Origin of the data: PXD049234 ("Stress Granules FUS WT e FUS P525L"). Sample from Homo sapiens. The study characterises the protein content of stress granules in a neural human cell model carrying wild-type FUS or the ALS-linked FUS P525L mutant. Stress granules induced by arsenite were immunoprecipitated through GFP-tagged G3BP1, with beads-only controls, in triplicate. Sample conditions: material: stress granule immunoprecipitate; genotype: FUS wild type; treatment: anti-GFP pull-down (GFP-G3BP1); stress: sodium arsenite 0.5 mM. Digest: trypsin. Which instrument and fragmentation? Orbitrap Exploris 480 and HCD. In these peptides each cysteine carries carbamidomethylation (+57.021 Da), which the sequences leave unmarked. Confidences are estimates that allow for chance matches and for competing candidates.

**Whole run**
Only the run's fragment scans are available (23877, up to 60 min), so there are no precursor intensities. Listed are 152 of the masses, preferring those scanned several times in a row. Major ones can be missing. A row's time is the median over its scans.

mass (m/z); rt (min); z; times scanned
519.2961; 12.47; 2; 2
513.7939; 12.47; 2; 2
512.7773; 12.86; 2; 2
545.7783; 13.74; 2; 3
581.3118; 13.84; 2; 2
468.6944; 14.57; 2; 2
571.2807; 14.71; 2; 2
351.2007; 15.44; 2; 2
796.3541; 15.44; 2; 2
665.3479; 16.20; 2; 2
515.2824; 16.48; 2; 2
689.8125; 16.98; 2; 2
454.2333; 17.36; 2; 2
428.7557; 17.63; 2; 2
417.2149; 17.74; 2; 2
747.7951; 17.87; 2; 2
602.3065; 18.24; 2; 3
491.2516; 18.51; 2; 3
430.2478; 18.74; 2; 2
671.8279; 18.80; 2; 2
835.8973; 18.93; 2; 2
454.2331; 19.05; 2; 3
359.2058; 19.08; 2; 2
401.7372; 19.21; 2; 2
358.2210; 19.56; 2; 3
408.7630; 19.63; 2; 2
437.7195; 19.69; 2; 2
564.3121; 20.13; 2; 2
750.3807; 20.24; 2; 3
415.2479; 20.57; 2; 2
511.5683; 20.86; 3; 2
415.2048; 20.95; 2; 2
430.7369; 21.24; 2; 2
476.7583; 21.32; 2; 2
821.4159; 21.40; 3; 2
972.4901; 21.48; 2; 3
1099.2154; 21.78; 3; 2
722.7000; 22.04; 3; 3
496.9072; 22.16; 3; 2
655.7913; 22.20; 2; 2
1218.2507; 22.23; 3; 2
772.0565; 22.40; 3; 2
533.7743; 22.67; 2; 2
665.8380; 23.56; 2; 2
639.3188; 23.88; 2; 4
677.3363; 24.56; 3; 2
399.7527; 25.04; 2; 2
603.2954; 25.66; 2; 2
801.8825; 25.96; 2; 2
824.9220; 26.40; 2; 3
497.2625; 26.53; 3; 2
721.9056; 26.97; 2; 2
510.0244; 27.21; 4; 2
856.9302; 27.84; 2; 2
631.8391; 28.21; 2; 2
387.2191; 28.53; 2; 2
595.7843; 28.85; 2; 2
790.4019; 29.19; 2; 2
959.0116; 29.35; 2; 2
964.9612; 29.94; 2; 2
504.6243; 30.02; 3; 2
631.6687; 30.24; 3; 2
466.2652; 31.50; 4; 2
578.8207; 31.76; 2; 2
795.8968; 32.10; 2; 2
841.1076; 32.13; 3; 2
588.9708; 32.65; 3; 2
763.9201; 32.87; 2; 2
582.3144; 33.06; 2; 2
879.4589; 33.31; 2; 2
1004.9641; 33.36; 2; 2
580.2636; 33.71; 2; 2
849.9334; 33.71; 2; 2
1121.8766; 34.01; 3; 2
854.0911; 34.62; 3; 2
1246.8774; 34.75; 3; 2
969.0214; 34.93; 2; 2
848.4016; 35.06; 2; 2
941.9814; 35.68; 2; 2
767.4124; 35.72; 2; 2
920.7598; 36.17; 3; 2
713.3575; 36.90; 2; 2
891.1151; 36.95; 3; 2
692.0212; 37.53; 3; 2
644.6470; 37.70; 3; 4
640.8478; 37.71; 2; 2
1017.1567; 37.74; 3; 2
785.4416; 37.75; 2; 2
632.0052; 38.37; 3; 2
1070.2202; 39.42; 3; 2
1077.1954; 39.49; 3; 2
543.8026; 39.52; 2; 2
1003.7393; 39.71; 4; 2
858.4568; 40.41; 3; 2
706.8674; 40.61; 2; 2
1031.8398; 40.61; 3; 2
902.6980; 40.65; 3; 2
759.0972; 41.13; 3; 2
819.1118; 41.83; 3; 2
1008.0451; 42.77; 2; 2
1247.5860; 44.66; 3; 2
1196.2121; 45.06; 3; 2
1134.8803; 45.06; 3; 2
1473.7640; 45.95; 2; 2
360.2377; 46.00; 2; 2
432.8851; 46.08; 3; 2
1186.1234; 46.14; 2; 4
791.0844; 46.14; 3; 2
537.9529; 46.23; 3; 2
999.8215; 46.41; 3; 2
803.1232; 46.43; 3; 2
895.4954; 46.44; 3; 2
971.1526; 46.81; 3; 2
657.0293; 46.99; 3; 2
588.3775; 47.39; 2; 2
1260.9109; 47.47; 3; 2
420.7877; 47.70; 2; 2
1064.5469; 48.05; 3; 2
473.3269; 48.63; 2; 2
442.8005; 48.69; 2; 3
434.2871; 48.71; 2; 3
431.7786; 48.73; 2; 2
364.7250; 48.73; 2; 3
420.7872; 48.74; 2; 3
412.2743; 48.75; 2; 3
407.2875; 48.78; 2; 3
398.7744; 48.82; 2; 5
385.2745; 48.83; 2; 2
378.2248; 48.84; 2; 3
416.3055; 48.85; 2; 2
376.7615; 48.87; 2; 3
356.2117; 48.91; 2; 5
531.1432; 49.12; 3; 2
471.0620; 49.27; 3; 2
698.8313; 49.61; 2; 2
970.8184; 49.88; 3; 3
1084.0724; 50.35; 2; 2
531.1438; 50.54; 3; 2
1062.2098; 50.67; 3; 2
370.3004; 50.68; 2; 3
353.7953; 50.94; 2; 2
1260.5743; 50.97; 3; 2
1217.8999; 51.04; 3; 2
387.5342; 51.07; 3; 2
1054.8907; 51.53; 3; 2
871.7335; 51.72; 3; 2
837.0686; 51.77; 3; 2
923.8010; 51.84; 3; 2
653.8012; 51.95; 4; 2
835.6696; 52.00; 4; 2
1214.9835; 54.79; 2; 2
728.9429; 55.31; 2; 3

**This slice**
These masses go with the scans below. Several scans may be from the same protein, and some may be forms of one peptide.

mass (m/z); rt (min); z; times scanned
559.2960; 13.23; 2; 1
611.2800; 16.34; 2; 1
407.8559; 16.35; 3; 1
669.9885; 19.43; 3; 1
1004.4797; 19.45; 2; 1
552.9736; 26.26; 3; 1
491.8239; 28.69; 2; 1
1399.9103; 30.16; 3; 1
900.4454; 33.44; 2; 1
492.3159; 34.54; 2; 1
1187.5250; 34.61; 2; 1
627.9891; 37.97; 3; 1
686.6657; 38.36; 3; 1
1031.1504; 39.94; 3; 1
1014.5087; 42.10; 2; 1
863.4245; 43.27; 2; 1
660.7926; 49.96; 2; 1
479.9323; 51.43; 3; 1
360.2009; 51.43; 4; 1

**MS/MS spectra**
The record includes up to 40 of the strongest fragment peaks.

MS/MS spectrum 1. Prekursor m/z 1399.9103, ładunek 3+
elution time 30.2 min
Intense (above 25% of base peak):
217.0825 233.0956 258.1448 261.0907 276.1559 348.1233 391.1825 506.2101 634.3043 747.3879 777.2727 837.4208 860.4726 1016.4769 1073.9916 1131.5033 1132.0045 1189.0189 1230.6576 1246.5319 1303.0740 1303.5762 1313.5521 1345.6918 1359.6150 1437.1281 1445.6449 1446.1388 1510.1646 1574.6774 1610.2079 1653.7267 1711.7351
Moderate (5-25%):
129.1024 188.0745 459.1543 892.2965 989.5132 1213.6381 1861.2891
What each peak is:
y2: 276.16
y3: 391.18
y4: 506.21
y5: 634.30
y6: 747.39
y7: 860.47
y8: 989.51
y10: 1230.66
y11: 1345.69
y14++: 837.42
y17++: 1016.48
y18++: 1073.99
y19++: 1131.50
y20++: 1189.02
y21++: 1246.53
y22++: 1303.07
y23++: 1359.62
y25++: 1445.64
y26++: 1510.16
y27++: 1574.68
y28++: 1610.21
y29++: 1653.73
y34++: 1861.29
b2: 261.09
b3: 348.12
b8: 777.27
b9: 892.30
y1-H2O: 129.10
y2-H2O: 258.14
y10-NH3: 1213.64
y25-NH3++: 1437.13
b4-H2O: 459.15
a2: 233.10
int. ES: 217.08
y19++ M+1: 1132.00
y22++ M+1: 1303.58
y25++ M+1: 1446.14
Top hit: MESEGGADDSAEEGDLLDDDDNEDRGDDQLELIKDDEK
Match confidence: very strong

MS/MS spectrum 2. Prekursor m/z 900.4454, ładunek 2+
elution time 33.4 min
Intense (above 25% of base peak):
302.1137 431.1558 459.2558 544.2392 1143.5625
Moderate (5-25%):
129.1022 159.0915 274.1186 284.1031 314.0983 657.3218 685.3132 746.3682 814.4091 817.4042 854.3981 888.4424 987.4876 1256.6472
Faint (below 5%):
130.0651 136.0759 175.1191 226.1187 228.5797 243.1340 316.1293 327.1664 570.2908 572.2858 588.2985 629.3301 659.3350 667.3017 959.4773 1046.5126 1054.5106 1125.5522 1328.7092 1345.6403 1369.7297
What each peak is:
y4: 459.26
y5: 588.30
y6: 659.34
y7: 746.37
y8: 817.40
y9: 888.44
y10: 959.48
y11: 1046.51
y12: 1143.56
y12++: 572.29
y13: 1256.65
y14: 1369.73
b2: 302.11
b3: 431.16
b4: 544.24
b5: 657.32
b10: 1054.51
y1-H2O: 129.10
y5-H2O: 570.29
y12-H2O: 1125.55
b2-H2O: 284.10
a2: 274.12
a5: 629.33
int. PQ: 226.12
int. EL: 243.13
int. WE: 316.13
int. PSAA: 327.17
immonium W: 159.09
Top hit: DWELLPSAAASAEPQSK
Match confidence: very strong

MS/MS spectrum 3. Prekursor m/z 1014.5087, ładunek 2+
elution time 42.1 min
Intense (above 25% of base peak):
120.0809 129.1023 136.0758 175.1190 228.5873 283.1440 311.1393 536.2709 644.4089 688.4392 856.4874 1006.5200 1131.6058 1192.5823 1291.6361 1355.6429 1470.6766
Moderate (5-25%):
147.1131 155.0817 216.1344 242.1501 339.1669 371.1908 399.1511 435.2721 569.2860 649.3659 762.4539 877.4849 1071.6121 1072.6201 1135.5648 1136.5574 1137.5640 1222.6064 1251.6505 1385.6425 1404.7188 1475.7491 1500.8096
What each peak is:
y1: 147.11
y6: 688.44
y10: 1131.61
y11: 1291.64
y12: 1404.72
y13: 1475.75
b2: 311.14
y1-H2O: 129.10
a2: 283.14
immonium F: 120.08
immonium Y: 136.08
Top hit: YFLEALCGQEEPLLAFK
Match confidence: strong
Looks chimeric with: KLHEEEIQELQAQIQEQHVQIDVDVSKPDLTAALR (4+), giving y1 175.12, y6 644.41, y8 856.49, y10 1071.61, b9 1136.56

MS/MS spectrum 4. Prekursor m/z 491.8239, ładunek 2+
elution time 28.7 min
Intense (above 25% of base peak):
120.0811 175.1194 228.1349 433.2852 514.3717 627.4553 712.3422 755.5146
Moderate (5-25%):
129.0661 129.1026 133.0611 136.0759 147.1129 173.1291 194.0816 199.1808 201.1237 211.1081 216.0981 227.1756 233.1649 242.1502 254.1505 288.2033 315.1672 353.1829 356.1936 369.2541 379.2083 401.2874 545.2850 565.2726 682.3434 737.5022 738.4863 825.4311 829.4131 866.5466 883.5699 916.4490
What each peak is:
y1: 175.12
y2: 288.20
y3: 401.29
y4: 514.37
y5: 627.46
y6: 755.51
y7: 883.57
b2: 228.13
b3: 356.19
y6-NH3: 738.49
y7-NH3: 866.55
b2-NH3: 211.11
int. IL-CO: 199.18
int. IL: 227.18
int. QI: 242.15
Top hit: VQQILLLR
Match confidence: very strong

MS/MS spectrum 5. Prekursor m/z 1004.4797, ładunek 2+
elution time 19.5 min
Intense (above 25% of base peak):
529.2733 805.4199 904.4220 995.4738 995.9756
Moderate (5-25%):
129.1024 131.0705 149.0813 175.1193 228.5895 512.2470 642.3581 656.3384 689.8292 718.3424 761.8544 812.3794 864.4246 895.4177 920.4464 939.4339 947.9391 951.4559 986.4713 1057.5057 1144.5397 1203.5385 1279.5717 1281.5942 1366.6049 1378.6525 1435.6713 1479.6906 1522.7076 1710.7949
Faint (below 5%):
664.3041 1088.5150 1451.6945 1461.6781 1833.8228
What each peak is:
y1: 175.12
y4: 529.27
y5: 642.36
y6: 805.42
y7: 920.45
y8: 1057.51
y9: 1144.54
y10: 1281.59
y11: 1378.65
y11++: 689.83
y12: 1435.67
y12++: 718.34
y13: 1522.71
y13++: 761.85
y14++: 812.38
y15: 1710.79
y16++: 904.42
y17++: 947.94
b9: 864.42
b10: 951.46
b11: 1088.52
b12: 1203.54
b13: 1366.60
b14: 1479.69
y4-NH3: 512.25
y16-H2O++: 895.42
y17-NH3++: 939.43
b14-H2O: 1461.68
a14: 1451.69
prec-H2O++: 995.47
prec-NH3++: 995.98
Top hit: LSPSTSGPHSHDYLPQER
Match confidence: very strong

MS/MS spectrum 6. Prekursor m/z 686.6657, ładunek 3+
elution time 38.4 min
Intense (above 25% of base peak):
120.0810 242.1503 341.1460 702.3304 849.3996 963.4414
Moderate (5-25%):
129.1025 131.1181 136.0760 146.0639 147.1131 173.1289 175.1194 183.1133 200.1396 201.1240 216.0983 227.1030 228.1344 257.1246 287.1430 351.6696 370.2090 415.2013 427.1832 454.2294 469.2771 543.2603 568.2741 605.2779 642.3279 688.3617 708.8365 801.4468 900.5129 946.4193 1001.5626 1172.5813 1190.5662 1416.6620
What each peak is:
y1: 147.11
y5: 605.28
y6: 702.33
y6++: 351.67
y7: 849.40
y8: 963.44
y10: 1190.57
y12: 1416.66
y12++: 708.84
b2: 287.14
b3: 415.20
b4: 543.26
b5: 642.33
y1-H2O: 129.10
y8-NH3: 946.42
a1: 146.06
int. QV-CO: 200.14
int. PE: 227.10
int. QV: 228.13
int. LQ: 242.15
int. QQ: 257.12
int. PEN: 341.15
int. LQQ: 370.21
int. PAEE: 427.18
int. QVPE: 454.23
int. LQQV: 469.28
int. PENIN: 568.27
immonium F: 120.08
Top hit: [Acetyl]-MLQQVPENINFPAEEEK
Match confidence: very strong

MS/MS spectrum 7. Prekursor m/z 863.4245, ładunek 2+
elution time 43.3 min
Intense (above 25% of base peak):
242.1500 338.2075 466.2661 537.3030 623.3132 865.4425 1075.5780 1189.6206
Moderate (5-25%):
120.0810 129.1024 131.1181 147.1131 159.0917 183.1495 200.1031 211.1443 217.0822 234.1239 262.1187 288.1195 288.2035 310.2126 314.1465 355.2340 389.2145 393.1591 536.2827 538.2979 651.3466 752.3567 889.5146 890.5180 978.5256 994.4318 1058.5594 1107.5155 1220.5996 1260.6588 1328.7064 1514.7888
What each peak is:
y1: 147.11
y8: 994.43
y9: 1107.52
y10: 1220.60
b2: 262.12
b3: 393.16
y1-H2O: 129.10
a2: 234.12
immonium F: 120.08
Top hit: NFMLLIEQLGMECK
Match confidence: strong

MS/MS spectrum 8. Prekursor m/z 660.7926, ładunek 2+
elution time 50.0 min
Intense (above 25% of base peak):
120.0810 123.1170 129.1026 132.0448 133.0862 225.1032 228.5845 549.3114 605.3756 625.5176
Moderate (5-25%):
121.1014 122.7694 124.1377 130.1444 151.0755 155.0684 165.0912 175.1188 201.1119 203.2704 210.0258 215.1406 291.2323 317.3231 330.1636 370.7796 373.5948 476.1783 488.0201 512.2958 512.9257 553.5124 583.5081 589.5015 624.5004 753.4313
What each peak is: nothing assigned
Top hit: not identified

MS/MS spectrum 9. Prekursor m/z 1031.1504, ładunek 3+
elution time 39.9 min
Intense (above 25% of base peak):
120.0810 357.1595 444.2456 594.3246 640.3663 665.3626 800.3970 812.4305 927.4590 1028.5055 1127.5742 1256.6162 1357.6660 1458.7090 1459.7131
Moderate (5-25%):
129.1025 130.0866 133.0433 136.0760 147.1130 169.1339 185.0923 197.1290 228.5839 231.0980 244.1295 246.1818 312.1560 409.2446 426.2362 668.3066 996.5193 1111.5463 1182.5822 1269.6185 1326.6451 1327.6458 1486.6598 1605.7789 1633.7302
What each peak is:
y1: 147.11
y2: 246.18
y3: 409.24
y5: 594.32
y6: 665.36
y7: 812.43
y8: 927.46
y9: 1028.51
y10: 1127.57
y11: 1256.62
y12: 1357.67
y13: 1458.71
y14: 1605.78
b2: 244.13
b4: 444.25
b6: 640.37
b7: 800.40
b9: 996.52
b10: 1111.55
b11: 1182.58
b12: 1269.62
b13: 1326.65
b14: 1486.66
b15: 1633.73
y1-H2O: 129.10
y1-NH3: 130.09
b4-H2O: 426.24
int. PV-CO: 169.13
int. PV: 197.13
int. TE: 231.10
int. PVD: 312.16
int. PVC: 357.16
int. PVCPVD: 668.31
immonium F: 120.08
immonium C(cam): 133.04
immonium Y: 136.08
b13 M+1: 1327.65
y13 M+1: 1459.71
Top hit: KDSLPVCPVDASGCFTTEVTDFAGQYVK
Match confidence: very strong

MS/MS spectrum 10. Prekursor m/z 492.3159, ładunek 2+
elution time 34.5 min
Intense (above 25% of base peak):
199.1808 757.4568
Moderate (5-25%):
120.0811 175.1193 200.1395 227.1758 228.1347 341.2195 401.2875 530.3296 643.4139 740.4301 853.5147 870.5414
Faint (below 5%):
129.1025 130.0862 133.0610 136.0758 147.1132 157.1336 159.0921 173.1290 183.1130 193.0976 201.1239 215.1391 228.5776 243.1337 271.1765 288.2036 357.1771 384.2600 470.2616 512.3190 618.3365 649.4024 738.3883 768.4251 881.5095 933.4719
What each peak is:
y1: 175.12
y2: 288.20
y3: 401.29
y4: 530.33
y5: 643.41
y6: 757.46
y7: 870.54
b2: 227.18
b3: 341.22
y2-NH3: 271.18
y3-NH3: 384.26
y4-H2O: 512.32
y6-NH3: 740.43
y7-NH3: 853.51
a2: 199.18
int. LN-CO: 200.14
int. LE-CO: 215.14
int. LN: 228.13
int. LE: 243.13
int. NLE: 357.18
int. LNLE: 470.26
Top hit: LLNLELLR
Match confidence: very strong

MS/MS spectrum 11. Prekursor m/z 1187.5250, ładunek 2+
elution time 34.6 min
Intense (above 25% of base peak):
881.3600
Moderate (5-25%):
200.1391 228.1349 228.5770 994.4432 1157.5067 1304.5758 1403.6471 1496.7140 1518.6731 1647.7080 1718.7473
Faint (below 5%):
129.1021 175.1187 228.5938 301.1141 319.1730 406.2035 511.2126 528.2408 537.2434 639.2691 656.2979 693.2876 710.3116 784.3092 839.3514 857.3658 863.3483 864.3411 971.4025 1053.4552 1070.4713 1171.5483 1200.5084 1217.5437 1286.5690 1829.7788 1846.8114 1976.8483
What each peak is:
y1: 175.12
y3: 319.17
y4: 406.20
y5: 537.24
y7: 784.31
y8: 881.36
y9: 994.44
y10: 1157.51
y11: 1304.58
y12: 1403.65
y13: 1518.67
y14: 1647.71
y15: 1718.75
y16: 1846.81
b2: 228.13
b5: 528.24
b6: 656.30
b9: 971.40
b10: 1070.47
b11: 1217.54
y8-H2O: 863.35
y8-NH3: 864.34
y11-H2O: 1286.57
y16-NH3: 1829.78
b5-NH3: 511.21
b6-NH3: 639.27
b7-NH3: 710.31
b8-NH3: 839.35
b10-NH3: 1053.46
b11-NH3: 1200.51
a2: 200.14
int. GNE: 301.11
Top hit: NIGNEQAEDVFYIPSCMSGSR
Match confidence: very strong

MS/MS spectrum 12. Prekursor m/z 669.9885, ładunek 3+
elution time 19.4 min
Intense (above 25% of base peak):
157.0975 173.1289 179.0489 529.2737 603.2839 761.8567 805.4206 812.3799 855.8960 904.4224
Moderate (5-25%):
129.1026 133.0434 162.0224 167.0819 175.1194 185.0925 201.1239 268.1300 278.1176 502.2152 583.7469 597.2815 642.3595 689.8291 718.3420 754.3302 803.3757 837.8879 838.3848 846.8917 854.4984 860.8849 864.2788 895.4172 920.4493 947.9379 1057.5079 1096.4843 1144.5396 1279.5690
The same neutral mass as scan 5, in a different charge state and at about the same time. The peaks in common include scan 5's y8, y9, y11++, y12++, y13++, y14++, y16++ and y17++.
What each peak is:
y1: 175.12
y4: 529.27
y5: 642.36
y6: 805.42
y7: 920.45
y8: 1057.51
y9: 1144.54
y11++: 689.83
y12++: 718.34
y13++: 761.86
y14++: 812.38
y15++: 855.90
y16++: 904.42
y16+++: 603.28
y17++: 947.94
b2: 201.12
y14-H2O++: 803.38
y15-H2O++: 846.89
y16-H2O++: 895.42
a2: 173.13
int. SP-CO: 157.10
int. SP-H2O: 167.08
int. SP: 185.09
Top hit: LSPSTSGPHSHDYLPQER
Match confidence: very strong

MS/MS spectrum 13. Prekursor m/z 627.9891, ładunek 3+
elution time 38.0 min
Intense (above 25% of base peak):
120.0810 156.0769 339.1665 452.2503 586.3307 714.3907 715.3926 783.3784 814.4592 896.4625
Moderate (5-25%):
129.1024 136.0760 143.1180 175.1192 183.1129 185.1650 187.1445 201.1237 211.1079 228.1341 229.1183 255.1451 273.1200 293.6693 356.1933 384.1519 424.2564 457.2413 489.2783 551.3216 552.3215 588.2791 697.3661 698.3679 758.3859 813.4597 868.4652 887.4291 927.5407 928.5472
What each peak is: nothing assigned
Top hit: not identified

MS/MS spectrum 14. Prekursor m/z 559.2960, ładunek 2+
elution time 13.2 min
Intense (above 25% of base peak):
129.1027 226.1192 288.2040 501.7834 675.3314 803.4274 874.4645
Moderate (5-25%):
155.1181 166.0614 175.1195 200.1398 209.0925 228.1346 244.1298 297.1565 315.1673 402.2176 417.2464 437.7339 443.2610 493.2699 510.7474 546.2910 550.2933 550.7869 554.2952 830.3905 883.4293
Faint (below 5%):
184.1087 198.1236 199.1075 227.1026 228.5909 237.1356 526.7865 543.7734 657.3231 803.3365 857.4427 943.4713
What each peak is:
y1: 175.12
y2: 288.20
y3: 417.25
y4: 546.29
y5: 675.33
y6: 803.43
y6++: 402.22
y7: 874.46
y7++: 437.73
y8++: 501.78
b2: 244.13
b3: 315.17
b4: 443.26
b7: 830.39
b8: 943.47
y5-H2O: 657.32
y7-NH3: 857.44
y8-NH3++: 493.27
b2-H2O: 226.12
b2-NH3: 227.10
b3-H2O: 297.16
b5-H2O: 554.30
prec-H2O++: 550.29
prec-NH3++: 550.79
int. KA: 200.14
Top hit: DKAKEEELR
Match confidence: very strong

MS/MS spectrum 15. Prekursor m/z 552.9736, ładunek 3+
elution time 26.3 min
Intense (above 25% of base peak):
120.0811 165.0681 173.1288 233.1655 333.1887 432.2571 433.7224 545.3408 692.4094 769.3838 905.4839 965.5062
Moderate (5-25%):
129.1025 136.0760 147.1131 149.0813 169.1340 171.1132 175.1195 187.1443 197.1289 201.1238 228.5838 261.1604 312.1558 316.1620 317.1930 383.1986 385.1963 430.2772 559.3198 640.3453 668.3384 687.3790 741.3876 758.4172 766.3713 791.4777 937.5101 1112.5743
What each peak is:
y1: 175.12
y3: 333.19
y4: 432.26
y5: 545.34
y6: 692.41
y7: 791.48
b6: 640.35
b7: 769.38
b7++: 385.20
b8++: 433.72
b9: 965.51
b10: 1112.57
y3-NH3: 316.16
a2: 171.11
a7: 741.39
a9: 937.51
int. PV-CO: 169.13
int. VT-CO: 173.13
int. PV: 197.13
int. VT: 201.12
int. FI-CO: 233.17
int. FI: 261.16
int. PVRGEE: 668.34
immonium F: 120.08
Top hit: TPVRGEEPVFIVTGR
Match confidence: very strong

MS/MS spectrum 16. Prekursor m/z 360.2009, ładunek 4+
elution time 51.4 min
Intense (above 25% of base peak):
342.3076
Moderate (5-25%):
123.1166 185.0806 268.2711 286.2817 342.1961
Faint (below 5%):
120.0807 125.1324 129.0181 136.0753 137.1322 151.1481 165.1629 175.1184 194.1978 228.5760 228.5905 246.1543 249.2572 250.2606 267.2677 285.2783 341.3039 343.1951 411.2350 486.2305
What each peak is:
y1: 175.12
b4: 486.23
y7-H2O++: 411.24
Top hit: AREEIEAHITLR
Match confidence: weak

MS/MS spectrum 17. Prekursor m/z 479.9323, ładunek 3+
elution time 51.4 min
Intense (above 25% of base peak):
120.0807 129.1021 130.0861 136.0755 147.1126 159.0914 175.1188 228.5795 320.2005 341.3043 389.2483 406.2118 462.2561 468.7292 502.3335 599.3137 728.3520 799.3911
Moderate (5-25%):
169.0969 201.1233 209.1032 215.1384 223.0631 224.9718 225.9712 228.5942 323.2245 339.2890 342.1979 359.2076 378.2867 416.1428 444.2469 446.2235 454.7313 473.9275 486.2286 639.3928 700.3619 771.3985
What each peak is:
y1: 175.12
y3: 389.25
y4: 502.33
y5: 639.39
y5++: 320.20
b4: 486.23
b5: 599.31
b6: 728.35
b7: 799.39
b8++: 468.73
a6: 700.36
a7: 771.40
prec-H2O+++: 473.93
Top hit: AREEIEAHITLR
Match confidence: very strong

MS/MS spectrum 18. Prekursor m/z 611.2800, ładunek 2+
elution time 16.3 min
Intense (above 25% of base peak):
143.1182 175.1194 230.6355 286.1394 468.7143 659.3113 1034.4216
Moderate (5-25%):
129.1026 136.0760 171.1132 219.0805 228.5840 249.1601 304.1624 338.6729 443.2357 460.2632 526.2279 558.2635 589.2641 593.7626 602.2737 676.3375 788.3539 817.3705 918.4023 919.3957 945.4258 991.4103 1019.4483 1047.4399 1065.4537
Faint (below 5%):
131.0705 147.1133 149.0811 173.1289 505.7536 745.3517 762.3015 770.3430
What each peak is:
y1: 175.12
y2: 304.16
y3: 460.26
y5: 676.34
y5++: 338.67
y7++: 468.71
y8++: 526.23
b2: 171.11
b3: 286.14
b7: 762.30
b8: 918.40
b9: 1047.44
y3-NH3: 443.24
y4-NH3: 558.26
y5-NH3: 659.31
y6-NH3: 788.35
y7-NH3: 919.40
y8-NH3: 1034.42
a2: 143.12
a9: 1019.45
prec-H2O++: 602.27
Top hit: GLDMETDRER
Match confidence: very strong

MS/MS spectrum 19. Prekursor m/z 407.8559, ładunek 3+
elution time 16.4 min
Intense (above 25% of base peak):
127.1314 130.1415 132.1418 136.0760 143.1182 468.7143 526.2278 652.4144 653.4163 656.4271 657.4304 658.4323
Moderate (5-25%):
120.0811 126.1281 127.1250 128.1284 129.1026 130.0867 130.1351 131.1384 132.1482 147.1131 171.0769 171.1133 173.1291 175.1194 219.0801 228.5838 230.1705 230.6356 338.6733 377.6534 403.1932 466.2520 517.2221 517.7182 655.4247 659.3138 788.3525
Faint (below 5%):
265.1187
Same neutral mass as scan 18, at another charge and at about the same time. Recurring here: scan 18's b2, y1, y5++, y7++ and y8++.
What each peak is:
y1: 175.12
y3++: 230.64
y5++: 338.67
y6++: 403.19
y7++: 468.71
y8++: 526.23
b2: 171.11
y5-NH3: 659.31
y6-NH3: 788.35
y8-H2O++: 517.22
y8-NH3++: 517.72
a2: 143.12
Top hit: GLDMETDRER
Match confidence: very strong

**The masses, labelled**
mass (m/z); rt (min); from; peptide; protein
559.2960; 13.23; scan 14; DKAKEEELR; KHDRBS1 (or a close relative)
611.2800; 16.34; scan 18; GLDMETDRER; MOV10
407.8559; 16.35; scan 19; GLDMETDRER; MOV10
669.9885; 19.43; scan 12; LSPSTSGPHSHDYLPQER; MOV10
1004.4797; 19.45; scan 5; LSPSTSGPHSHDYLPQER; MOV10
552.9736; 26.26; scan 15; TPVRGEEPVFIVTGR; MEX3D
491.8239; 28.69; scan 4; VQQILLLR; ANKRD26
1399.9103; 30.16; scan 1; MESEGGADDSAEEGDLLDDDDNEDRGDDQLELIKDDEK; HNRNPC
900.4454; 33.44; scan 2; DWELLPSAAASAEPQSK; PRRC2A
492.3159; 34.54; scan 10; LLNLELLR; MIIP
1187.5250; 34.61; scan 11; NIGNEQAEDVFYIPSCMSGSR; ANKRD26
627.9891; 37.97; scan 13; unknown; -
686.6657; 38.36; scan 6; [Acetyl]-MLQQVPENINFPAEEEK; IARS1
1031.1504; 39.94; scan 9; KDSLPVCPVDASGCFTTEVTDFAGQYVK; IARS1
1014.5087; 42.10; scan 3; YFLEALCGQEEPLLAFK; SMG6
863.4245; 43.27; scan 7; NFMLLIEQLGMECK; ANKRD26
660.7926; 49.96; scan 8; unknown; -
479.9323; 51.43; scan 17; AREEIEAHITLR; MEX3D
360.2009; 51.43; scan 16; AREEIEAHITLR (uncertain); MEX3D, if the peptide is right

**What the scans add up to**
- Scans 4, 7 and 11: 3 peptides of Ankyrin repeat domain-containing protein 26 (ANKRD26, Q9UPS8). These scans cover residues 62-69, 447-467 and 707-720 of its 1710 residues.
- Scans 5, 12, 18 and 19: 2 peptides of Helicase MOV-10 (MOV10, Q9HCE1). These scans cover residues 25-34 and 968-985 of its 1003 residues.
- Scans 6 and 9: 2 peptides of Isoleucine--tRNA ligase, cytoplasmic (IARS1, P41252). These scans cover residues 1-17 and 344-371 of its 1262 residues.
- Scans 15 and 17: 2 peptides of RNA-binding protein MEX3D (MEX3D, Q86XN8). These scans cover residues 215-229 and 330-341 of its 651 residues. Scan 16 may belong here too.